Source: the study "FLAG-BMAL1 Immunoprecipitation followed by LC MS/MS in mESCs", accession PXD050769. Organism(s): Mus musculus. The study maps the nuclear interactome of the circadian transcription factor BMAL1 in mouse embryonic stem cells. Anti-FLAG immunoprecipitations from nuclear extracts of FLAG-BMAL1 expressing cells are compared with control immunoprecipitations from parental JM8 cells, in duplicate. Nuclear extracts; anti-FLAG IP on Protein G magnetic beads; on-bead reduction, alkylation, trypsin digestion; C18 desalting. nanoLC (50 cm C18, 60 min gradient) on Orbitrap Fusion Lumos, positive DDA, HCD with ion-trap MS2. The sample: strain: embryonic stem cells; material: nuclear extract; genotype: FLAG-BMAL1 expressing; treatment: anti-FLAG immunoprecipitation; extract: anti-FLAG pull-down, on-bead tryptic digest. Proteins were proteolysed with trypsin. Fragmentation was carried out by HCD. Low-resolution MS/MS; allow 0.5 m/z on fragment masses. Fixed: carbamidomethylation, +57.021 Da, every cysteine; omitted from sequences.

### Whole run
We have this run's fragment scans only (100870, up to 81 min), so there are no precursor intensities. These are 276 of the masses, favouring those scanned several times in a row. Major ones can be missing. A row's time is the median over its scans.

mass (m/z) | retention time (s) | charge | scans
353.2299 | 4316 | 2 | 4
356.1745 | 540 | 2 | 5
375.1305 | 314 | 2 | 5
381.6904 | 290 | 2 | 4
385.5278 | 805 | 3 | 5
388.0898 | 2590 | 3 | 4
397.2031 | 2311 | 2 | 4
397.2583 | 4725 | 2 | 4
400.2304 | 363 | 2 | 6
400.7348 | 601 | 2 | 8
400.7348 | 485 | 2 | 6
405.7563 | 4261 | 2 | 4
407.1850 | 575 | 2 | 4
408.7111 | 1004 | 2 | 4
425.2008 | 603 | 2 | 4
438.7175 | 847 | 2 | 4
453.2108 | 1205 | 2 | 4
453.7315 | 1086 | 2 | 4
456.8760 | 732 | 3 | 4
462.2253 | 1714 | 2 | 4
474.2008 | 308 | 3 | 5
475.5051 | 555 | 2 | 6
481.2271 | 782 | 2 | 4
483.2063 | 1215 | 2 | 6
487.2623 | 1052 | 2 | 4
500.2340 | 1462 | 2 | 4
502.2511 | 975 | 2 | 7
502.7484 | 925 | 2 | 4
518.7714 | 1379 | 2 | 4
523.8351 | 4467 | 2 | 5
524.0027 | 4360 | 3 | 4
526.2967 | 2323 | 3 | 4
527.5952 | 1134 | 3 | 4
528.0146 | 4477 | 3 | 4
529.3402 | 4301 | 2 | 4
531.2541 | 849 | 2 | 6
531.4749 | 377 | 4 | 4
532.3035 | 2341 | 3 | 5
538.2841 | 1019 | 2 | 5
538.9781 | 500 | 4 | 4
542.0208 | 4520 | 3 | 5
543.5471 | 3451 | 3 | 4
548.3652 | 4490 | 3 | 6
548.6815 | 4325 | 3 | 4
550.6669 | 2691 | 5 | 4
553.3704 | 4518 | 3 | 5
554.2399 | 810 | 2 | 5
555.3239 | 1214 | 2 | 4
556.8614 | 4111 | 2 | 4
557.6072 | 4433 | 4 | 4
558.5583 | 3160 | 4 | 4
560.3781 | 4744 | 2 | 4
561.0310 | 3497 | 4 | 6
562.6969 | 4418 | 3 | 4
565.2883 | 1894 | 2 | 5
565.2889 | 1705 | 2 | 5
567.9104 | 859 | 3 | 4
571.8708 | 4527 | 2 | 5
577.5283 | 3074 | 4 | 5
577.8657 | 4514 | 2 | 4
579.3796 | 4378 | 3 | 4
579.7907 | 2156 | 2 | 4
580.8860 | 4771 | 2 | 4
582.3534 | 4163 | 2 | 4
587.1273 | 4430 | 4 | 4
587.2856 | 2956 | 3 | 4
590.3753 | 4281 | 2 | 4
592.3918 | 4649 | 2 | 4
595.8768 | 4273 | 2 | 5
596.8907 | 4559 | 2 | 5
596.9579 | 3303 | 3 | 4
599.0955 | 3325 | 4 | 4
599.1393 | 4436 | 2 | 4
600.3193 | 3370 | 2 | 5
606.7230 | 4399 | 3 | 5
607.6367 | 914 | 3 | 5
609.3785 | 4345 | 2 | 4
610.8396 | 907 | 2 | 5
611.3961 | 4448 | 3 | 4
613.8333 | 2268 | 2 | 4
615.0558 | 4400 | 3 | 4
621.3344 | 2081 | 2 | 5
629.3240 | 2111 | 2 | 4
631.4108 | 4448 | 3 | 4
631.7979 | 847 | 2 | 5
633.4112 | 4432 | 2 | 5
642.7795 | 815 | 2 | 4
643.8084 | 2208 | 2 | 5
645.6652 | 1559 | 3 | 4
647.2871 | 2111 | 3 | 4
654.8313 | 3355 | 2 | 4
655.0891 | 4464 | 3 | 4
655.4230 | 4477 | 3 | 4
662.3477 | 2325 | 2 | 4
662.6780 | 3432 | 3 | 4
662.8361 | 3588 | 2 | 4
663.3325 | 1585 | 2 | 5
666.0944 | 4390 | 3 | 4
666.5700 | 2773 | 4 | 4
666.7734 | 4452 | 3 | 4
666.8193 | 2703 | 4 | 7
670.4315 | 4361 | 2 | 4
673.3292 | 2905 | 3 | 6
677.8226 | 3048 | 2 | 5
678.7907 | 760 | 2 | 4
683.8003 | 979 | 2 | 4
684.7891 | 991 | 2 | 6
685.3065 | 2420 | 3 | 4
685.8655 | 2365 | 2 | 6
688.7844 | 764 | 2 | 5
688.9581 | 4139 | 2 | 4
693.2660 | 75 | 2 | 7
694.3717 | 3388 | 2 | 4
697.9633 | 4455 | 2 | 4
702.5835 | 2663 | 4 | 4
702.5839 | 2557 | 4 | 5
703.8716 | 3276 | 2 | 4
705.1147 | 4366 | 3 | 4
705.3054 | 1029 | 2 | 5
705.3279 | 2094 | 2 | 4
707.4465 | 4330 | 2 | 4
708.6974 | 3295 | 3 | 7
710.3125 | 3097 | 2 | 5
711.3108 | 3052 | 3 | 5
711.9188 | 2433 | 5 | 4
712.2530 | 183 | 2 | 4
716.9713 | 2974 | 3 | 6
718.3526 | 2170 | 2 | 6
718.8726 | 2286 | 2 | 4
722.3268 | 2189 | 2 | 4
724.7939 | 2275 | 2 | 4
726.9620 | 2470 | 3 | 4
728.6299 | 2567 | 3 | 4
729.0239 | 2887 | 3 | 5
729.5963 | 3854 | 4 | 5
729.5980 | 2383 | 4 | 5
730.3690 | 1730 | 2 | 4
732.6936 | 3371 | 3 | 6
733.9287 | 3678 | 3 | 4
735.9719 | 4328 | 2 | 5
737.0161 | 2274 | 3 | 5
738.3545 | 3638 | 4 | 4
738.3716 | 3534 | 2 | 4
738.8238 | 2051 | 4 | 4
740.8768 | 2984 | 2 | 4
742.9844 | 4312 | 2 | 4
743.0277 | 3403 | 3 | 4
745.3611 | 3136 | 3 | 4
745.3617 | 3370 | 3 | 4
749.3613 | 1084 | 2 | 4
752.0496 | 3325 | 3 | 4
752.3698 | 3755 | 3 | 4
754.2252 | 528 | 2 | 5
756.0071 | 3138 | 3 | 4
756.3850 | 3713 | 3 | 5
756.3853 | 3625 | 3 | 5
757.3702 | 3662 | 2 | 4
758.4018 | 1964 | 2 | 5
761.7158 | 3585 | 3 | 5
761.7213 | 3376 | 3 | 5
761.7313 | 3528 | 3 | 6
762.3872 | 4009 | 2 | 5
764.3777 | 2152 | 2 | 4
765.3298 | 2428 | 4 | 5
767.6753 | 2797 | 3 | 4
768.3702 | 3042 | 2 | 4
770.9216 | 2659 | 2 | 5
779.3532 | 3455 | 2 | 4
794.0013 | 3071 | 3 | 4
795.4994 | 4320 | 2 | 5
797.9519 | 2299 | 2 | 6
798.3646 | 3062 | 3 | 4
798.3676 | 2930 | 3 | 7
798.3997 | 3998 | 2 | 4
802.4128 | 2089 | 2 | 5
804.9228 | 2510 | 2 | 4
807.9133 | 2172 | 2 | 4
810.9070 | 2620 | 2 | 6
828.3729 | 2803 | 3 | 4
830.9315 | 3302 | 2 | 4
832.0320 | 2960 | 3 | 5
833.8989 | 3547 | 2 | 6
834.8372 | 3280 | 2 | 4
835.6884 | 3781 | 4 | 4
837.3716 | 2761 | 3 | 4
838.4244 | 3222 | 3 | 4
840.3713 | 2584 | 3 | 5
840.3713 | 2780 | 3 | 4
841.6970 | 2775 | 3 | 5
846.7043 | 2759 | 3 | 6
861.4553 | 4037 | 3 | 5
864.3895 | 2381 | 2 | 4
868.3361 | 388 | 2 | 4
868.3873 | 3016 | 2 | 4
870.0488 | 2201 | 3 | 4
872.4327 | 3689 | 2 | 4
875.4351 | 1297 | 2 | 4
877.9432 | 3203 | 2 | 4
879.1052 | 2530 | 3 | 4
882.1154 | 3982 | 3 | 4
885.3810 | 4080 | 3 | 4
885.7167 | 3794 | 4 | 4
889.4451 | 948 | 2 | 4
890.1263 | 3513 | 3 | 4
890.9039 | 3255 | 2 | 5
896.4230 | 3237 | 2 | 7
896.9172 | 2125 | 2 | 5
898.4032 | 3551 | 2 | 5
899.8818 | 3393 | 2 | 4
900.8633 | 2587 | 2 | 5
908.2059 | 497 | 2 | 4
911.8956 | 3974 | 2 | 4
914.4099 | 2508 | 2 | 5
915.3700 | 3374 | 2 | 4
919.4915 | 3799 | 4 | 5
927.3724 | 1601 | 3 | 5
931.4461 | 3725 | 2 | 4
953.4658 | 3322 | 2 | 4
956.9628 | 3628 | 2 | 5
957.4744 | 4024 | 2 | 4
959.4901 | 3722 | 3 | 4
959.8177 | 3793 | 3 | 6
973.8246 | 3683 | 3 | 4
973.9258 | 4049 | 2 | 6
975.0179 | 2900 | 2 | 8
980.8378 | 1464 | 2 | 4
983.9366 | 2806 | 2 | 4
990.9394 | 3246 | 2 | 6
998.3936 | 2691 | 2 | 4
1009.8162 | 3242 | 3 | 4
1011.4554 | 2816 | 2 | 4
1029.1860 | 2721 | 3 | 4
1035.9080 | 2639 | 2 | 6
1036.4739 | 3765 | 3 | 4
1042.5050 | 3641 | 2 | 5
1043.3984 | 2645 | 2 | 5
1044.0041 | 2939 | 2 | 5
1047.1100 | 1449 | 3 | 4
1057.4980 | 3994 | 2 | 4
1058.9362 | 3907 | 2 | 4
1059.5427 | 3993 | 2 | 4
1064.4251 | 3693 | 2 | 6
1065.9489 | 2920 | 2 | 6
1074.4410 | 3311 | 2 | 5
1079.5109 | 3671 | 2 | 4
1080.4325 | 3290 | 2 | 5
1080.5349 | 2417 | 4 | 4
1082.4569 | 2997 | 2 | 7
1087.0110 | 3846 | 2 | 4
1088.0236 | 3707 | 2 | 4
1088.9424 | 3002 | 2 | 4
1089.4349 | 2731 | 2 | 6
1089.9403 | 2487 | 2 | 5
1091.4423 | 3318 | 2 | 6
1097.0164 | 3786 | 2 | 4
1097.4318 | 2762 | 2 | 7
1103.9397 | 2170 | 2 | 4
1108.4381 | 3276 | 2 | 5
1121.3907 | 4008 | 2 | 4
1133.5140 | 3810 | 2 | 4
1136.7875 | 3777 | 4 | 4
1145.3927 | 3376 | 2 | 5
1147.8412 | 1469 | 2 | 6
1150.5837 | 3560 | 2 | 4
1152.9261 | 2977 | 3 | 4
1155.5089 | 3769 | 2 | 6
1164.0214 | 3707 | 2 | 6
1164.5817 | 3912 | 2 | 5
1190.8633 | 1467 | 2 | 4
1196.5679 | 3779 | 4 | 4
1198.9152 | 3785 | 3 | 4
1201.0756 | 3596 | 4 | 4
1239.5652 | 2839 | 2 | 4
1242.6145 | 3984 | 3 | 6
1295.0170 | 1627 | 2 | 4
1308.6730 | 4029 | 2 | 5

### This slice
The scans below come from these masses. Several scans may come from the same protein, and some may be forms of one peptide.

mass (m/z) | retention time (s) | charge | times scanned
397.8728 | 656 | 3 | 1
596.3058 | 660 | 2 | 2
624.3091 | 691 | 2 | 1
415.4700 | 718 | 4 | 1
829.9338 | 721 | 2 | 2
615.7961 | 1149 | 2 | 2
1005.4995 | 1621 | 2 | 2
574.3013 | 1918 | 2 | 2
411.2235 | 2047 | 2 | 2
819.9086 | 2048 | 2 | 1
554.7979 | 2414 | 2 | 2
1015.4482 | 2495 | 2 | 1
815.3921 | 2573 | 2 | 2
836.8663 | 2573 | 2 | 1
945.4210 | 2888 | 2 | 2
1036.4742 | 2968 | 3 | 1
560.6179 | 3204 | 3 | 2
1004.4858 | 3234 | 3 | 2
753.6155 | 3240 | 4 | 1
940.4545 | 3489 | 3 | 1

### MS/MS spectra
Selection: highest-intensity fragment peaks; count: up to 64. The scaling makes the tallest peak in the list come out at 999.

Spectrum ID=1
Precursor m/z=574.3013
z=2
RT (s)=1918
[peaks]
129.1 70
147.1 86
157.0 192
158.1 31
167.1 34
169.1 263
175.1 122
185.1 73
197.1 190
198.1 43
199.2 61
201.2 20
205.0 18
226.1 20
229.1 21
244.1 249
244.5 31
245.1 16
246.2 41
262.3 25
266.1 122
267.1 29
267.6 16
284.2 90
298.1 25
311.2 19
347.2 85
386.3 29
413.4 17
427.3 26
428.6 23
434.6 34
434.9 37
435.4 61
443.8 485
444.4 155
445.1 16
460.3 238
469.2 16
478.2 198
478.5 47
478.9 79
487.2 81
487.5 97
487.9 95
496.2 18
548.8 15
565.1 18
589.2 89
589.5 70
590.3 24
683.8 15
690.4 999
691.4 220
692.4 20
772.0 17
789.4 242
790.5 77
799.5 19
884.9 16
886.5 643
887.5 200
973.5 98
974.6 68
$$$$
Assignment: SSSPVTELTAR, probability 0.99
From: Serine/arginine repetitive matrix protein 2 (Srrm2, Q8BTI8)
Fragment matches: y6 (690.4), y8 (886.5), y8^2 (443.8), b3-18 (244.1), y7 (789.4), y4 (460.3), y6 M+1 (691.4), y8 M+1 (887.5), b2-18 (157.0), b2 or y1 (175.1), y9 or b10 (973.5), y9^2 (487.5), y5 (589.2), a2 (147.1), y3 (347.2), y7 M+1 (790.5), y2 (246.2), b3 (262.3), y2-17 (229.1)

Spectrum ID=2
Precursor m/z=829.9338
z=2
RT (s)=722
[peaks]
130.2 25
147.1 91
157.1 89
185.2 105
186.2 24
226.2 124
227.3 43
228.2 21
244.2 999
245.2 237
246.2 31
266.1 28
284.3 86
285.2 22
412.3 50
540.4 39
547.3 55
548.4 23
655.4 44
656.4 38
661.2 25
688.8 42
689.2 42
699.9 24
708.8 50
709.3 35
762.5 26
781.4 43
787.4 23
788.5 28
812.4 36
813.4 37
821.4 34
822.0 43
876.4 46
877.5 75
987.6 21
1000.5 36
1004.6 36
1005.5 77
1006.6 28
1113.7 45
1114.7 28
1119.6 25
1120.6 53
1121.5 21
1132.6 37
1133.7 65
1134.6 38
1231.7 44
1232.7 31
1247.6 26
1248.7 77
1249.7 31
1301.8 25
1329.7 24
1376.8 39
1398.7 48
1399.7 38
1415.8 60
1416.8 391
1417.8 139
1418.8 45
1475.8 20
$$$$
Assignment: SPVKQDKSEISTDPK, probability 0.99
From: Serine/arginine repetitive matrix protein 2 (Srrm2, Q8BTI8)
Fragment matches: y2 (244.2), y2-18 (226.2), b2 (185.2), y1 (147.1), a2 (157.1), b3 (284.3), b13 (1415.8), y5 (547.3), b4 (412.3), b13-17 (1398.7), y8 (876.4), b6 (655.4), b5 (540.4), b13-17 M+1 (1399.7), y9 (1004.6), y11 (1247.6), y10 (1119.6), y1-17 (130.2), y5 M+1 (548.4), y9-17 (987.6)

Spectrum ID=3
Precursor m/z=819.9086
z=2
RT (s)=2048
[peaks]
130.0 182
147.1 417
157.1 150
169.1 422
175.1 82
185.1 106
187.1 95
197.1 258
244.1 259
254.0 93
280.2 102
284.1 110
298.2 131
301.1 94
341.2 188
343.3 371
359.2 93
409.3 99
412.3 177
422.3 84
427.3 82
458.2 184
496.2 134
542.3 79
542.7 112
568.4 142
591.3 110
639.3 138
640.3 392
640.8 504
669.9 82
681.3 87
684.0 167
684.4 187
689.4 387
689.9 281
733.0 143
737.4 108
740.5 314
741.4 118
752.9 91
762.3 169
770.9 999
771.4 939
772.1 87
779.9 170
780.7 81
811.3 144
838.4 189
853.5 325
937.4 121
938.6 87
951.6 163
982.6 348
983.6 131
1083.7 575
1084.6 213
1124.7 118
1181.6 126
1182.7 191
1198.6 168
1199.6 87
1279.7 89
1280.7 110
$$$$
Compared with scan 1, the neutral mass is about 491.21 Da heavier. Shifted by that mass: that scan's y2 to 737.4 (y6 here), y3 to 838.4 (y7 here), y4 to 951.6 (y8 here), y6 to 1181.6 (y10 here), y7 to 1280.7 (y11 here).
Assignment: SSSPVTELTARS[+79.9663]PVK, probability 0.98
From: Serine/arginine repetitive matrix protein 2 (Srrm2, Q8BTI8)
Fragment matches: prec-98^2 (770.9), y10-98 (1083.7), y11^2 (640.8), y1 or a2 (147.1), y12^2 (689.4), y3 (343.3), y9-98 (982.6), y8-98 (853.5), y7-98 (740.5), b3-18 (244.1), y10-98 M+1 (1084.6), y11-98 (1182.7), y7 (838.4), b4-18 (341.2), b5 (458.2), y1-17 (130.0), y4-98 (412.3), b12-98 (1198.6), y13-98^2 (684.0), y8 (951.6), b2-18 (157.1), y13^2 (733.0), y5-98 (568.4), y6-98 (639.3), y9-98 M+1 (983.6), y10 (1181.6), y7-98 M+1 (741.4), y11 (1280.7), y10^2 (591.3), y6 (737.4), b4 (359.2), y12-98 (1279.7), b12-98 M+1 (1199.6), b2 (175.1)

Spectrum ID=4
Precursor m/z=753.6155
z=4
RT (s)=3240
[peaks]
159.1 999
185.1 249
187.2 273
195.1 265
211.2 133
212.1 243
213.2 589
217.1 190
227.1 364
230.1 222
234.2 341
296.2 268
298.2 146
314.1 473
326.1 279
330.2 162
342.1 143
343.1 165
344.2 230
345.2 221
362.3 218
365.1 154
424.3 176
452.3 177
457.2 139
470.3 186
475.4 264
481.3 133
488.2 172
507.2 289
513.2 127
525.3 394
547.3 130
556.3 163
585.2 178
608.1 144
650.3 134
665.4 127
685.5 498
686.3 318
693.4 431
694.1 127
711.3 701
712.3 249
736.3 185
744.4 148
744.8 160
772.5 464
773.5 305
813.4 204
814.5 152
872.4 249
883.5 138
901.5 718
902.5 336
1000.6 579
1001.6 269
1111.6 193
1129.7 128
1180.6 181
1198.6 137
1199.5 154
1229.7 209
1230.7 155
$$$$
Assignment: GHTQTWPDTSSPEVMQTQVESPLLQSK, probability 0.99
From: Serine/arginine repetitive matrix protein 2 (Srrm2, Q8BTI8)
Fragment matches: Imm-W (159.1), y8 (901.5), b6 (711.3), y9 (1000.6), y6 (685.5), y7 (772.5), b6-18 (693.4), b5 (525.3), y2 (234.2), y8 M+1 (902.5), b5-18 (507.2), y9 M+1 (1001.6), b3 (296.2), b2 (195.1), y4 (475.4), b6 M+1 (712.3), y3-18 (344.2), y3 (362.3), y11 (1229.7), b11-18 (1180.6), b4 (424.3), b10^2 (556.3), y13^2 (744.8), y11 M+1 (1230.7), y8-18 or b16-17^2 (883.5), b11 (1198.6)

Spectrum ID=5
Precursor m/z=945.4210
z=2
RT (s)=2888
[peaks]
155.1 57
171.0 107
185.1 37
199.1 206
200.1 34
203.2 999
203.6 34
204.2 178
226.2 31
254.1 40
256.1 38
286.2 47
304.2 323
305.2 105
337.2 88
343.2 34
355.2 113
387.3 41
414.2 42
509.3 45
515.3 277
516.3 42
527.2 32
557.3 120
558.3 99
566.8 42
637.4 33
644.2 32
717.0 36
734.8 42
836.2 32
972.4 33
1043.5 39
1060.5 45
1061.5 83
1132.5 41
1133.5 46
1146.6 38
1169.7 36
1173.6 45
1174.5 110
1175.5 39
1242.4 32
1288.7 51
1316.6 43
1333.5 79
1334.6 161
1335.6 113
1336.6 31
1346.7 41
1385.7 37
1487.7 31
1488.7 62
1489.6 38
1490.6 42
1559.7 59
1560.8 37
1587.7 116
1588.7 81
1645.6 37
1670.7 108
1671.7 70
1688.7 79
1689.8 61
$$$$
Assignment: DSPTGSSGSFHLCPGVTPS, probability 0.90
From: Serine/arginine repetitive matrix protein 2 (Srrm2, Q8BTI8)
Fragment matches: y2 (203.2), y3 (304.2), y6 (557.3), b17-17 (1670.7), b13 (1333.5), b17-17 M+1 (1671.7), y3-18 (286.2), b12 (1173.6), b11 (1060.5), b13-17 (1316.6), y14^2 (717.0), b6-18 (527.2), b15 (1487.7)

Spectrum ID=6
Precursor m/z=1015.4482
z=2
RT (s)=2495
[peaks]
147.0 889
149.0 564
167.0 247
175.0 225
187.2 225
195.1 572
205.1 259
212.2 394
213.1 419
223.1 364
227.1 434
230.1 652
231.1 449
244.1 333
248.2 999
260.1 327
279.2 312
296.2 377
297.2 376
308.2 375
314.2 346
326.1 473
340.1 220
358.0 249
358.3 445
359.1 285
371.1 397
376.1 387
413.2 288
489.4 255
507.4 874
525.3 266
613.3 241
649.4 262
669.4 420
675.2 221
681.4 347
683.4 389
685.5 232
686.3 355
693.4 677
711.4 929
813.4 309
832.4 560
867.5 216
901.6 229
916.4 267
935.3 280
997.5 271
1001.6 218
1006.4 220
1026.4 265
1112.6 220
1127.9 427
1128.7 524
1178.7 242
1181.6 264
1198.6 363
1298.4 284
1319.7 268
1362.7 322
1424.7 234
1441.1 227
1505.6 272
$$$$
Compared with scan 4, this peptide measures about 981.55 Da lighter. The peaks in common include scan 4's b2, b3, b5, b6 and b11. Shifted by that mass: that scan's y11 to 248.2 (y2 here).
Assignment: GHTQTWPDTSSPEVMQTQ, probability 0.99
From: Serine/arginine repetitive matrix protein 2 (Srrm2, Q8BTI8)
Fragment matches: y2 (248.2), b6 (711.4), y1 (147.0), y4 (507.4), b6-18 (693.4), b2 (195.1), y7 (832.4), a6 (683.4), y3 (376.1), b3 (296.2), b11 (1198.6), y13 or b14-18 (1505.6), y12 (1319.7), b5 (525.3), b11-17 (1181.6), a2 (167.0), b13 (1424.7)

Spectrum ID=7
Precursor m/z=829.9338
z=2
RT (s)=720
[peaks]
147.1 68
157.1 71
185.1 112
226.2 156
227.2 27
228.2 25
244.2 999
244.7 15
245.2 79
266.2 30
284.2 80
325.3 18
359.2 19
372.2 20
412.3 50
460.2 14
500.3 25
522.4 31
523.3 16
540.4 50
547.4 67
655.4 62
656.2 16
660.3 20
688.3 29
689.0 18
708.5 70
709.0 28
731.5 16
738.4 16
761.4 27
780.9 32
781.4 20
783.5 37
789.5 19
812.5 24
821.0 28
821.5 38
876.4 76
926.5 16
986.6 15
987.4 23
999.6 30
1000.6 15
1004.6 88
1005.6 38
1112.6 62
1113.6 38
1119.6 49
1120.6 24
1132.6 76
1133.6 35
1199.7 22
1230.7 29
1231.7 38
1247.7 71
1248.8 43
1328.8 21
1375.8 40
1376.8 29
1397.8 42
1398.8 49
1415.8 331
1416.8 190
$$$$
Same precursor as scan 2 and at about the same time. Shared peaks include scan 2's b13, y1, y2, y5, y8, y9, y10 and y11.
Assignment: SPVKQDKSEISTDPK, probability 0.99
From: Serine/arginine repetitive matrix protein 2 (Srrm2, Q8BTI8)
Fragment matches: y2 (244.2), b13 (1415.8), b13 M+1 (1416.8), y2-18 (226.2), b2 (185.1), y9 (1004.6), b3 (284.2), y8 (876.4), y11 (1247.7), a2 (157.1), y1 (147.1), y5 (547.4), b10 (1112.6), b6 (655.4), b4 (412.3), b5 (540.4), b13-17 (1398.8), y10 (1119.6), y11 M+1 (1248.8), b13-18 (1397.8), y12 (1375.8), b10 M+1 (1113.6), y9 M+1 (1005.6), b7 (783.5), b5-18 (522.4), b3-18 (266.2), b9 (999.6), y12 M+1 (1376.8), y12^2 (688.3), y11-17 (1230.7), prec-18^2 (821.0), y10 M+1 (1120.6), b11 (1199.7), y6 (660.3), y3 (359.2), b9 M+1 (1000.6), y9-18 (986.6), y4 (460.2)

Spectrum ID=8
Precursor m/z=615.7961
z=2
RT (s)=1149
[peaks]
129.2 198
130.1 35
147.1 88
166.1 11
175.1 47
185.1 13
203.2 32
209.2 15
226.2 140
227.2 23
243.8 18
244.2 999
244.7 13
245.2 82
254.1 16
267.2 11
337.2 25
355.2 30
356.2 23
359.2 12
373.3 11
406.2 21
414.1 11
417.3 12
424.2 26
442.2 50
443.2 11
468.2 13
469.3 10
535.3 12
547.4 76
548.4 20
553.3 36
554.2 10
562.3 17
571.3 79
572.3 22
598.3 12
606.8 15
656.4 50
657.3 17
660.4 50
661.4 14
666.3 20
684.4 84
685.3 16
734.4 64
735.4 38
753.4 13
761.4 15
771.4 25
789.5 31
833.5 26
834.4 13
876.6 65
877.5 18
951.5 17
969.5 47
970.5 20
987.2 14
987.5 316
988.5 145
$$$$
Relative to scan 2, the neutral mass is about 428.28 Da lighter. The peaks in common include that scan's y1, y2, y5 and y8. Moved by the same mass: scan 2's b13 to 987.5 (b9 here).
Assignment: [-17.0265]-QDKSEISTDPK, probability 0.99
From: Serine/arginine repetitive matrix protein 2 (Srrm2, Q8BTI8)
Fragment matches: y2 (244.2), b9 (987.5), y1-18 (129.2), b9 M+1 (988.5), y2-18 (226.2), y1 (147.1), b6 (684.4), b5 (571.3), y5 (547.4), y8 (876.6), b4 (442.2), y6 (660.4), a6 (656.4), b9-18 (969.5), b5-18 (553.3), y7 (789.5), b3 (355.2), b4-18 (424.2), b3-18 (337.2), b5 M+1 (572.3), b6-18 (666.3), y5 M+1 (548.4), y8 M+1 (877.5), b6 M+1 (685.3), y6 M+1 (661.4), b4 M+1 (443.2)

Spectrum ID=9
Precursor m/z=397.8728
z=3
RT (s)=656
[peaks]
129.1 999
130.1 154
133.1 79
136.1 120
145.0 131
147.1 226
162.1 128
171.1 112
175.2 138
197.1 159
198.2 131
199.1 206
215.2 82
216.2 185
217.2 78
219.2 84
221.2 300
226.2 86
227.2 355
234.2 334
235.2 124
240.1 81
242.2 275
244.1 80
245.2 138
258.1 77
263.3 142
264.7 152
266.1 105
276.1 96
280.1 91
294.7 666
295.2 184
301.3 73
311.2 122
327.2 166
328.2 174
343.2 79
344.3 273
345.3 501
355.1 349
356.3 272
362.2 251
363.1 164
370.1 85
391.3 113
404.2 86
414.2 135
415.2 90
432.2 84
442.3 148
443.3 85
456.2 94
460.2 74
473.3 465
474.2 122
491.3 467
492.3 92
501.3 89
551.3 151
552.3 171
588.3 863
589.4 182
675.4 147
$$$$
Assignment: LKSGMSPEQSK, probability 0.99
From: Serine/arginine repetitive matrix protein 2 (Srrm2, Q8BTI8)
Fragment matches: y1-18 (129.1), y5 (588.3), y5^2 (294.7), y4 (491.3), y4-18 (473.3), y2 (234.2), b2 (242.2), y3 (362.2), y1 (147.1), y2-18 (216.2), y5 M+1 (589.4), y6 (675.4), y4 M+1 (492.3), y8^2 (432.2), a3 (301.3)

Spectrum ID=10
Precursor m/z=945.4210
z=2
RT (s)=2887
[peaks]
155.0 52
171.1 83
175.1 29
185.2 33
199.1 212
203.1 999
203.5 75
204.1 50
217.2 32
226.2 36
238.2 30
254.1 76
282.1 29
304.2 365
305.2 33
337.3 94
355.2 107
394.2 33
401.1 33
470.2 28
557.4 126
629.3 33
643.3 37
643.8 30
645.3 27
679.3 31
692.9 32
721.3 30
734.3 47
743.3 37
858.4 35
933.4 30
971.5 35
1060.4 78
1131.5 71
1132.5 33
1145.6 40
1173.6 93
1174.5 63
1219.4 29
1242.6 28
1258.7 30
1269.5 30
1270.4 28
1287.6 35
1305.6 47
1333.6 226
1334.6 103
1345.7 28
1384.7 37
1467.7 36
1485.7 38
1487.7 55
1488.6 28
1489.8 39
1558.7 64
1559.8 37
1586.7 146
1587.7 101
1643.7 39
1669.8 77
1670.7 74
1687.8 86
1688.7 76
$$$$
The same precursor as scan 5 and at about the same time. Shared peaks include scan 5's b11, b12, b13, b15, y3 and y6.
Assignment: DSPTGSSGSFHLCPGVTPS, probability 0.99
From: Serine/arginine repetitive matrix protein 2 (Srrm2, Q8BTI8)
Fragment matches: y2 or b2 (203.1), y3 (304.2), b13 (1333.6), b16 (1586.7), y6 (557.4), b13 M+1 (1334.6), b16 M+1 (1587.7), b12 (1173.6), b17 or y17 (1687.8), b11 (1060.4), a16 (1558.7), b12 M+1 (1174.5), b15 (1487.7), a13 (1305.6), a12 (1145.6), y15 (1489.8), b4 (401.1), y12 (1258.7), a2 (175.1), b3-18 (282.1), y13 (1345.7), b15 M+1 (1488.6)

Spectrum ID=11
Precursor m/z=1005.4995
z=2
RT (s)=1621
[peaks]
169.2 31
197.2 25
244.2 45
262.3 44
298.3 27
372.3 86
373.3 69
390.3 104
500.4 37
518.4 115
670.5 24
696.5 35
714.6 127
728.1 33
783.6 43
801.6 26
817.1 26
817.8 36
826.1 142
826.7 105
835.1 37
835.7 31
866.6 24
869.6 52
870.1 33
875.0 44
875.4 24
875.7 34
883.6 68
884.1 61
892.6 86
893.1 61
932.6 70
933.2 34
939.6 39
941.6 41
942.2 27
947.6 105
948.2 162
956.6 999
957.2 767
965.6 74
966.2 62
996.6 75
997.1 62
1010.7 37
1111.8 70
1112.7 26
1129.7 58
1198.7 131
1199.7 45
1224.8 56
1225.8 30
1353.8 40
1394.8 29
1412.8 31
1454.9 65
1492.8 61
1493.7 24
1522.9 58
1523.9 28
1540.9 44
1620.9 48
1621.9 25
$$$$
Assignment: unassigned

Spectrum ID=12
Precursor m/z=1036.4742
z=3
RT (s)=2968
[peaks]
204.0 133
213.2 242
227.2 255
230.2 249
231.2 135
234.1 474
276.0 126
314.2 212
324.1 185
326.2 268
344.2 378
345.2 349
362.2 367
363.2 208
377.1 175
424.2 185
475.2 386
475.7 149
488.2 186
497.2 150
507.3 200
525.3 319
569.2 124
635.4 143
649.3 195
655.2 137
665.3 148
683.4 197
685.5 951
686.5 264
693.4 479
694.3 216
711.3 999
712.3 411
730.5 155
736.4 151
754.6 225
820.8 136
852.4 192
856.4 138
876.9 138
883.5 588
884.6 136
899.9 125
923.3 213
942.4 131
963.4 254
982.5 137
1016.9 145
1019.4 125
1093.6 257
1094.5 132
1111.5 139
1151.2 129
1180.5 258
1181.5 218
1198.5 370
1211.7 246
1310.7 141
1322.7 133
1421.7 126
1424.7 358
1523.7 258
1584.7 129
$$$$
Compared with scan 4, this peptide measures about 95.97 Da heavier. Recurring here: scan 4's b4, b5, b6, b11, y2, y3, y4 and y6.
Assignment: GHTQTWPDTSSPEVM[+15.9949]QTQVES[+79.9663]PLLQSK, probability 0.99
From: Serine/arginine repetitive matrix protein 2 (Srrm2, Q8BTI8)
Fragment matches: b6 (711.3), y6 (685.5), y8-98 (883.5), b6-18 (693.4), y2 (234.1), b6 M+1 (712.3), y4 (475.2), y3-18 (344.2), b11 (1198.5), y3 (362.2), b13 (1424.7), b5 (525.3), y6 M+1 (686.5), b14 (1523.7), b11-18 (1180.5), y8-18 (963.4), y11-98 or b22-98^2 (1211.7), b8 (923.3), b5-18 (507.3), y7 (852.4), b4 (424.2), a5 (497.2), b10 (1111.5), y9-98 (982.5), y8-98 M+1 (884.6), y13 (1584.7), b16^2 (899.9)

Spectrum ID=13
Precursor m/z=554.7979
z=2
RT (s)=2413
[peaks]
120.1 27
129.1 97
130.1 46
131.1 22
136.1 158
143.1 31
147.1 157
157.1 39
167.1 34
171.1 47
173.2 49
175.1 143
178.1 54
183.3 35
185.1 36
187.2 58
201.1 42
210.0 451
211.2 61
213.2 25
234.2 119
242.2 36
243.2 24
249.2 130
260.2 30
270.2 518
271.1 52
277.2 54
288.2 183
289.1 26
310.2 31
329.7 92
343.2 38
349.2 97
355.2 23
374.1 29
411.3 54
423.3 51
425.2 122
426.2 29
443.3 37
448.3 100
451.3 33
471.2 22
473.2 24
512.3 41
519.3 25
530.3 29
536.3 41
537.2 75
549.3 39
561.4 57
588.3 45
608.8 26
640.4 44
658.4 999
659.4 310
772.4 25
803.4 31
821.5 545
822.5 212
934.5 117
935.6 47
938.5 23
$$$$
Assignment: SSIYPLVDSK, probability 0.99
From: Serine/arginine repetitive matrix protein 2 (Srrm2, Q8BTI8)
Fragment matches: y6 (658.4), y7 (821.5), b3-18 (270.2), y6 M+1 (659.4), y7 M+1 (822.5), b3 (288.2), Imm-Y (136.1), a2 or y1 (147.1), b2 (175.1), y2 (234.2), y8 (934.5), y4 (448.3), y1-18 (129.1), y3 (349.2), y6^2 (329.7), y5 (561.4), y7^2 (411.3), a4 (423.3), y8 M+1 (935.6), y6-18 (640.4), b2-18 (157.1), b4 (451.3), y7-18 (803.4), a3 (260.2), b5-18 (530.3)

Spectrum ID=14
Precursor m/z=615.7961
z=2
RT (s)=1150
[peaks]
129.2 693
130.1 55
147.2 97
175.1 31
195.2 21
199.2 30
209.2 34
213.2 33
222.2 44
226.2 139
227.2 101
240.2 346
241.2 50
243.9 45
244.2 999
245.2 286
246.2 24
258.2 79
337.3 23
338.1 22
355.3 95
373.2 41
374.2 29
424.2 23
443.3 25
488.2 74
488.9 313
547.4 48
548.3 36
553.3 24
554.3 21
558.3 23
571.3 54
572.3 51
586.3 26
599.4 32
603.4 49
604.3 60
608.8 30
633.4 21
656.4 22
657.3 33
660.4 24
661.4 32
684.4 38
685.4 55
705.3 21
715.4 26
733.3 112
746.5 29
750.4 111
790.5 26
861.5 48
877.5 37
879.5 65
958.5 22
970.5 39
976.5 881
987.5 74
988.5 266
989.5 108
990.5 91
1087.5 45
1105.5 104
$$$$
Same precursor as scan 8 and at about the same time. The peaks in common include scan 8's b3, b5, b6, b9, y1, y2, y5 and y6.
Assignment: [-17.0265]-QDKSEISTDPK, probability 0.98
From: Serine/arginine repetitive matrix protein 2 (Srrm2, Q8BTI8)
Fragment matches: y2 (244.2), y1-18 (129.2), y2-18 (226.2), y1 (147.2), b3 (355.3), b9 (987.5), b5 (571.3), y5 (547.4), b9-17 (970.5), b6 (684.4), b2-18 (209.2), a2 (199.2), y4-17 (443.3), b5-18 (553.3), y6 (660.4), b4-18 (424.2), b3-18 (337.3), a6 (656.4)

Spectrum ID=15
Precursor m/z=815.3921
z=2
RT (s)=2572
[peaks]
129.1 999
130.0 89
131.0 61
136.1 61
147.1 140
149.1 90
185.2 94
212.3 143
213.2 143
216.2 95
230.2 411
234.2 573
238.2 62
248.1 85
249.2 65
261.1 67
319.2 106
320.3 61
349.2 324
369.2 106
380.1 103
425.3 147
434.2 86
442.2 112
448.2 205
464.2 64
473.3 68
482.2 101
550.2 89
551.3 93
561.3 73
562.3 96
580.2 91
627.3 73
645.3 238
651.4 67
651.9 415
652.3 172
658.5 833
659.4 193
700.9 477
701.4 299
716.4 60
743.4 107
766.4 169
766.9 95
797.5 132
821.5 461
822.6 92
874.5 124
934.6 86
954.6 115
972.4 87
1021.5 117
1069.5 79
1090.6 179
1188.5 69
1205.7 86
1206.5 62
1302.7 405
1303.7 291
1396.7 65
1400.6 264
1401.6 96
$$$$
Relative to scan 13, this peptide measures about 521.19 Da heavier. Shared peaks include scan 13's y2, y3, y4, y5, y6, y7 and y8. Moved by the same mass: that scan's b4 to 972.4 (b8 here).
Assignment: TKPDS[+79.9663]SIYPLVDSK, probability 0.70 or TKPDSS[+79.9663]IYPLVDSK, probability 0.30
From: Serine/arginine repetitive matrix protein 2 (Srrm2, Q8BTI8)
Fragment matches (first sequence): y1-18 (129.1), y6 (658.5), y2 (234.2), y12^2 (700.9), y7 (821.5), y12-98^2 (651.9), b2 (230.2), y12-98 (1302.7), y3 (349.2), y12 (1400.6), y4 (448.2), y6 M+1 (659.4), y10-98 (1090.6), prec-98^2 (766.4), b4-17 (425.3), b2-17 (213.2), b2-18 (212.3), y1 (147.1), b8-98 (874.5), y9 (1021.5), b4 (442.2), y12 M+1 (1401.6), y2-18 (216.2), y7 M+1 (822.6), b8 (972.4), y8 (934.6), y11-98 (1205.7), b9 (1069.5), y5 (561.3), y10 (1188.5), b12 (1396.7), y11-98 M+1 (1206.5), Imm-Y (136.1)

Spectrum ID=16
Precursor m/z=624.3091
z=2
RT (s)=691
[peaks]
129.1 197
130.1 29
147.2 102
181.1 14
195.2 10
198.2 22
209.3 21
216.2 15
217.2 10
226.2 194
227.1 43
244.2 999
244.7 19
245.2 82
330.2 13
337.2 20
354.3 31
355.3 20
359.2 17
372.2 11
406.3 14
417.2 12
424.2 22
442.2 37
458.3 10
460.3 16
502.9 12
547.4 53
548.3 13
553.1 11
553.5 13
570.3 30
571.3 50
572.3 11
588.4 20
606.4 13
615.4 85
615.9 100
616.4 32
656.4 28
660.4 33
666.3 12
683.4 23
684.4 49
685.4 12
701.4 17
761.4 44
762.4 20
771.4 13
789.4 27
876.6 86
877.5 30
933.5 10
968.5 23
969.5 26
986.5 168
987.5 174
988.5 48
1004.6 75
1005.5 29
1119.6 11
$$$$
Compared with scan 8, the neutral mass is about 17.03 Da heavier. The peaks in common include scan 8's y1, y2, y5, y6, y7 and y8. Moved by the same mass: that scan's b5 to 588.4, b6 to 701.4.
Assignment: QDKSEISTDPK, probability 0.99
From: Serine/arginine repetitive matrix protein 2 (Srrm2, Q8BTI8)
Fragment matches: y2 (244.2), y1-18 (129.1), y2-18 or b2-18 (226.2), b9-17 (987.5), b9-18 (986.5), y1 (147.2), y8 (876.6), prec-18^2 (615.4), y5 (547.4), b5-17 (571.3), b6-17 (684.4), b9-17 M+1 (988.5), b4-17 (442.2), y6 (660.4), b3-18 (354.3), y8 M+1 (877.5), b5-18 (570.3), y7 (789.4), b6-18 (683.4), b5 (588.4), b6 (701.4), y3 (359.2), y4 (460.3), y5 M+1 (548.3), b6-17 M+1 (685.4), b5-17 M+1 (572.3)

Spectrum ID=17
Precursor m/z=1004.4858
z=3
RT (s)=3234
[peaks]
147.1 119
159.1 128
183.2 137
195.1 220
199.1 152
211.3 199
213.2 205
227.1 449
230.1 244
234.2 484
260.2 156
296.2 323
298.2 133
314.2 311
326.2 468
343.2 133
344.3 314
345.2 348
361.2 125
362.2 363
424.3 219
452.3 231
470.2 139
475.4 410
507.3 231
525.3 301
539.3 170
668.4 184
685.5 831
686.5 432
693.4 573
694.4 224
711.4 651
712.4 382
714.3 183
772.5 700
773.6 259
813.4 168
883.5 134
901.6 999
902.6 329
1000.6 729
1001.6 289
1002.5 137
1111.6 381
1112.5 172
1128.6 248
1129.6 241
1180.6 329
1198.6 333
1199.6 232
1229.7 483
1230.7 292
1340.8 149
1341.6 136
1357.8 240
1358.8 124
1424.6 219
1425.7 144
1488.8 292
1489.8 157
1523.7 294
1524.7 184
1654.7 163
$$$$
The same neutral mass as scan 4, at another charge and at about the same time. The peaks in common include scan 4's y2, y3, y4, y6, y7, y8, y9 and y11.
Assignment: GHTQTWPDTSSPEVMQTQVESPLLQSK, probability 0.99
From: Serine/arginine repetitive matrix protein 2 (Srrm2, Q8BTI8)
Fragment matches: y8 (901.6), y6 (685.5), y9 (1000.6), y7 (772.5), b6 (711.4), b6-18 (693.4), y2 (234.2), y11 (1229.7), y6 M+1 (686.5), y4 (475.4), b6 M+1 (712.4), y3 (362.2), y3-17 (345.2), b11 (1198.6), b11-18 (1180.6), y8 M+1 (902.6), b3 (296.2), y3-18 (344.3), b5 (525.3), b14 (1523.7), y11 M+1 (1230.7), y13 (1488.8), y9 M+1 (1001.6), y7 M+1 (773.6), y10 (1128.6), y12 (1357.8), b11 M+1 (1199.6), b5-18 (507.3), b2 (195.1), b4 (424.3), b13 (1424.6), b14 M+1 (1524.7), y6-17 (668.4), b15 (1654.7), y13 M+1 (1489.8), y12-17 (1340.8), b13 M+1 (1425.7), y12-17 M+1 (1341.6), y6^2 (343.2), Imm-W (159.1), y1 (147.1)

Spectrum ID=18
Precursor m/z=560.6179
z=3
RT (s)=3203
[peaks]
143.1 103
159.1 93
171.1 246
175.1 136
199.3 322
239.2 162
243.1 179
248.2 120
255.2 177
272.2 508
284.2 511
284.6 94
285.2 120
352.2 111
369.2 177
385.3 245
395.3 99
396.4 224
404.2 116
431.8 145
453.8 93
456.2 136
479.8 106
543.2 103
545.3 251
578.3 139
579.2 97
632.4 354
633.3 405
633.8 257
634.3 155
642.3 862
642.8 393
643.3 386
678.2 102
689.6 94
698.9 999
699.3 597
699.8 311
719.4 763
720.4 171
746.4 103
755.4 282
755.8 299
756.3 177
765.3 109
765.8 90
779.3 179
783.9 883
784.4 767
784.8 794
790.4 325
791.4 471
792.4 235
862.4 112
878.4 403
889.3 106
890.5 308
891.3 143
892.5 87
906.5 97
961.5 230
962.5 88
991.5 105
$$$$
Assignment: LGLIQEDVASSCIPR, carrying a sodium ion in place of a proton (+21.982 Da) at an undetermined site, probability 0.90
From: Serine/arginine repetitive matrix protein 2 (Srrm2, Q8BTI8)
Fragment matches: y12^2 (698.9), y14^2 (783.9), y11^2 (642.3), y6 (719.4), b3 (284.2), y2 (272.2), b7 (791.4), y5 (632.4), y7 (790.4), b8 (890.5), y13^2 (755.4), y4 (545.3), b2 (171.1), y3 (385.3), b7 M+1 (792.4), b9 (961.5), y2-17 (255.2), y6 M+1 (720.4), y10^2 (578.3), y1 (175.1), b9 M+1 (962.5)

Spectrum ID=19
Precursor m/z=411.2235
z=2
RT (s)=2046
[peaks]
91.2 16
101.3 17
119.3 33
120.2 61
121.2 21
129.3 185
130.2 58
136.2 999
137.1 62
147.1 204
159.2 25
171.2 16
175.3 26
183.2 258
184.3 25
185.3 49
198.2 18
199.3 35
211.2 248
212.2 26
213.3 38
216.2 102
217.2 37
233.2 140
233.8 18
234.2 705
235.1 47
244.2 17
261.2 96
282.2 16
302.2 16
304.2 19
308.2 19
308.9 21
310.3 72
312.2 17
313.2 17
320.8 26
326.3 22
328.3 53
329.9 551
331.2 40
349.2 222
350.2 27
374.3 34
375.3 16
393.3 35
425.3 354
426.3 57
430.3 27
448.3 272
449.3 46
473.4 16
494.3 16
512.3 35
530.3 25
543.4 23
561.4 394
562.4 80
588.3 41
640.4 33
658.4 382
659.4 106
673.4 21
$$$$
Against scan 13, the neutral mass is about 287.15 Da lighter. Shared peaks include that scan's y2, y3, y4, y5, y6 and y6^2.
Assignment: YPLVDSK, probability 0.99
From: Serine/arginine repetitive matrix protein 2 (Srrm2, Q8BTI8)
Fragment matches: y2 (234.2), y6^2 (329.9), y5 (561.4), y6 (658.4), y4 (448.3), y3 (349.2), y1 (147.1), a2 (233.2), y6 M+1 (659.4), y2-18 (216.2), b2 (261.2), y5 M+1 (562.4), y4 M+1 (449.3), b5 (588.3), y3-18 (331.2), b3 (374.3), y6-18 (640.4), y4-18 (430.3), y3 M+1 (350.2), y5-18 (543.4)

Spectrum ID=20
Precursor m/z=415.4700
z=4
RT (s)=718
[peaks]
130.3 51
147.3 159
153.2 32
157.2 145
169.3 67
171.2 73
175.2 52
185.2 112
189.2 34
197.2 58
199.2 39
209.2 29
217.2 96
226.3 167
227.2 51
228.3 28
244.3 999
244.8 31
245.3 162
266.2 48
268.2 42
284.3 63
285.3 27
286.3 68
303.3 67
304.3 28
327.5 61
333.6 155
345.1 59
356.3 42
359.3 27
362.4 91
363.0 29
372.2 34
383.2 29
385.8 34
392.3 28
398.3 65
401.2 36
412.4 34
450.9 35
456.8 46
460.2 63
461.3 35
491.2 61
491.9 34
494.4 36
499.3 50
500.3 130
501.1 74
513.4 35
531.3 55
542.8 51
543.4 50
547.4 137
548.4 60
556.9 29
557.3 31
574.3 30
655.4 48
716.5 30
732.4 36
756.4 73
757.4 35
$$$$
The same neutral mass as scan 2, at another charge and at about the same time. Recurring here: scan 2's b2, b3, b4, b6, y1, y2 and y5.
Assignment: SPVKQDKSEISTDPK, probability 0.99
From: Serine/arginine repetitive matrix protein 2 (Srrm2, Q8BTI8)
Fragment matches: y2 (244.3), y2-18 (226.3), y1 (147.3), a2 (157.2), y5 (547.4), b9^2 (500.3), b2 (185.2), b3 (284.3), y5 M+1 (548.4), b6 (655.4), b4 (412.4), y3 (359.3)

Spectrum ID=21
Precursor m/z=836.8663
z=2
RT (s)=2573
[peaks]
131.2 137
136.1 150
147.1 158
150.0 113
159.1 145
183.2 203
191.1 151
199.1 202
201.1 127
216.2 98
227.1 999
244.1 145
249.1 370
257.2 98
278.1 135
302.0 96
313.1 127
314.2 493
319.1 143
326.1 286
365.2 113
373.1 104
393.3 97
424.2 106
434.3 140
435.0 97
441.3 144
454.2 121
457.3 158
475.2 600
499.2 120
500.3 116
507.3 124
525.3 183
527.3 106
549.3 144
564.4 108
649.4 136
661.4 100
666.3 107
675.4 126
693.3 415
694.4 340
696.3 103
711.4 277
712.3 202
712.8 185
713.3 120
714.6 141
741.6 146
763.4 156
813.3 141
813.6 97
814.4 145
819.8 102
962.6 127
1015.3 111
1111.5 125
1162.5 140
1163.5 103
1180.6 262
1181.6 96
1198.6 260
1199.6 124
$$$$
Relative to scan 6, the neutral mass is about 357.16 Da lighter. Recurring here: that scan's b5, b6 and b11. Moved by the same mass: that scan's y4 to 150.0 (y1 here), y7 to 475.2 (y4 here), y12 to 962.6 (y9 here).
Assignment: GHTQTWPDTSSPEVM, probability 0.99
From: Serine/arginine repetitive matrix protein 2 (Srrm2, Q8BTI8)
Fragment matches: y4 (475.2), b6-18 (693.3), y2 (249.1), b6 (711.4), b11-18 (1180.6), b11 (1198.6), b5 (525.3), y4-18 (457.3), Imm-W (159.1), y6 (649.4), b3-18 (278.1), y9 (962.6), b10 (1111.5), b11 M+1 (1199.6), b5-18 (507.3), y1 (150.0), b4 (424.2)

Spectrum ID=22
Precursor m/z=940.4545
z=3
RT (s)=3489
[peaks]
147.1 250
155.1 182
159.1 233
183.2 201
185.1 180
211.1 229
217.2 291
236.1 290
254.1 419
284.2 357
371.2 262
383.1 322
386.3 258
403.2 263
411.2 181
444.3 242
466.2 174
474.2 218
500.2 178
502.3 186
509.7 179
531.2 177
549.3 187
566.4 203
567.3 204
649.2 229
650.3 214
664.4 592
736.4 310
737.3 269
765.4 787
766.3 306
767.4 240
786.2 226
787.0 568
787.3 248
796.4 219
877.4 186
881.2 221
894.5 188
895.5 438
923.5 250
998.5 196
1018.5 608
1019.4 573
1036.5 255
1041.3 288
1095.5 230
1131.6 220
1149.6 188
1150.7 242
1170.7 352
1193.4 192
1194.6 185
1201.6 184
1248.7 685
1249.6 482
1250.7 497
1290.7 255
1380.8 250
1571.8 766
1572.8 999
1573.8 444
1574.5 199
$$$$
Assignment: HLCPGVTPSSIVPGESCFSASFVQQK, probability 0.99
From: Serine/arginine repetitive matrix protein 2 (Srrm2, Q8BTI8)
Fragment matches: b7 (765.4), y14 (1571.8), b12 (1248.7), b10-18 (1018.5), b6 (664.4), b12 M+1 (1249.6), a3 or b7^2 (383.1), y6 (736.4), b7 M+1 (766.3), y3 (403.2), y3-17 (386.3), b10 (1036.5), y1 (147.1), b22-18^2 (1150.7), y14^2 (786.2), b11-18 (1131.6), y8 (894.5), b11 (1149.6), y4 (502.3), y8-17 (877.4), y10 (1201.6), b3 (411.2)

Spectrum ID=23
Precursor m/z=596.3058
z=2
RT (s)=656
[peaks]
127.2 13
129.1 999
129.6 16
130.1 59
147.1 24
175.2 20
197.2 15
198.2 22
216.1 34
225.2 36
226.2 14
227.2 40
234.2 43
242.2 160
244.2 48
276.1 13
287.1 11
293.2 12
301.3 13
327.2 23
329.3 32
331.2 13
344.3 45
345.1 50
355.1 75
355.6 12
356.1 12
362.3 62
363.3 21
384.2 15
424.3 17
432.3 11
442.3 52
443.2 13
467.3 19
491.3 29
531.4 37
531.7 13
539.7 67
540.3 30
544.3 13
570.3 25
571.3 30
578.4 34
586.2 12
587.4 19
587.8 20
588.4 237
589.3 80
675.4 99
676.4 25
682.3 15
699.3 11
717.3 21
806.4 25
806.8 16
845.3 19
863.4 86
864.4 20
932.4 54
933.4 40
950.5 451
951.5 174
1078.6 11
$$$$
The same neutral mass as scan 9, at another charge and at about the same time. Recurring here: that scan's b2, y1, y2, y3, y4, y5 and y6.
Assignment: LKSGMSPEQSK, probability 0.99
From: Serine/arginine repetitive matrix protein 2 (Srrm2, Q8BTI8)
Fragment matches: y1-18 (129.1), y9 (950.5), y5 (588.4), y9 M+1 (951.5), b2 (242.2), y6 (675.4), y8 (863.4), y5 M+1 (589.3), y10^2 (539.7), y3 (362.3), y9-18 (932.4), y3-17 (345.1), y3-18 (344.3), y2 (234.2), b2-17 (225.2), y2-18 (216.1), b3 (329.3), y5-17 (571.3), y4 (491.3), y7 (806.4), y6 M+1 (676.4), y5-18 (570.3), y1 (147.1), y3 M+1 (363.3), y8 M+1 (864.4)

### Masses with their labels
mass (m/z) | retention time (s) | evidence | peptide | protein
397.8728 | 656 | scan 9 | LKSGMSPEQSK | Srrm2
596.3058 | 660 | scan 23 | LKSGMSPEQSK | Srrm2
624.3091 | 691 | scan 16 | QDKSEISTDPK | Srrm2
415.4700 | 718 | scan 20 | SPVKQDKSEISTDPK | Srrm2
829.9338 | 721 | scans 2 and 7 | SPVKQDKSEISTDPK | Srrm2
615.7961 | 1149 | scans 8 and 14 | [-17.0265]-QDKSEISTDPK | Srrm2
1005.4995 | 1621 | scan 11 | unknown | -
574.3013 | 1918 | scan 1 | SSSPVTELTAR | Srrm2
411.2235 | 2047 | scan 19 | YPLVDSK | Srrm2
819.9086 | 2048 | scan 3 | SSSPVTELTARS[+79.9663]PVK | Srrm2
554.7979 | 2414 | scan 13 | SSIYPLVDSK | Srrm2
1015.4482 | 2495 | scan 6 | GHTQTWPDTSSPEVMQTQ | Srrm2
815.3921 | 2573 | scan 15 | TKPDS[+79.9663]SIYPLVDSK (site uncertain) | Srrm2
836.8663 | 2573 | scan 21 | GHTQTWPDTSSPEVM | Srrm2
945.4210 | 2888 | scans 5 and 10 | DSPTGSSGSFHLCPGVTPS | Srrm2
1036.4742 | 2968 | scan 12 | GHTQTWPDTSSPEVM[+15.9949]QTQVES[+79.9663]PLLQSK | Srrm2
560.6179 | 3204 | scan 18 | LGLIQEDVASSCIPR, carrying a sodium ion in place of a proton (+21.982 Da) at an undetermined site | Srrm2
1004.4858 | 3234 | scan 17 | GHTQTWPDTSSPEVMQTQVESPLLQSK | Srrm2
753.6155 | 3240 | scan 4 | GHTQTWPDTSSPEVMQTQVESPLLQSK | Srrm2
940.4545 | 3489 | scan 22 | HLCPGVTPSSIVPGESCFSASFVQQK | Srrm2

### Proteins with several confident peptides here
- Scans 1, 2, 3, 4, 5, 6, 7, 8, 9, 10, 12, 13, 14, 15, 16, 17, 18, 19, 20, 21, 22 and 23: 14 peptides of Serine/arginine repetitive matrix protein 2 (Srrm2, Q8BTI8). These scans cover residues 992-1054, 1066-1116 and 1133-1147 of its 2703 residues.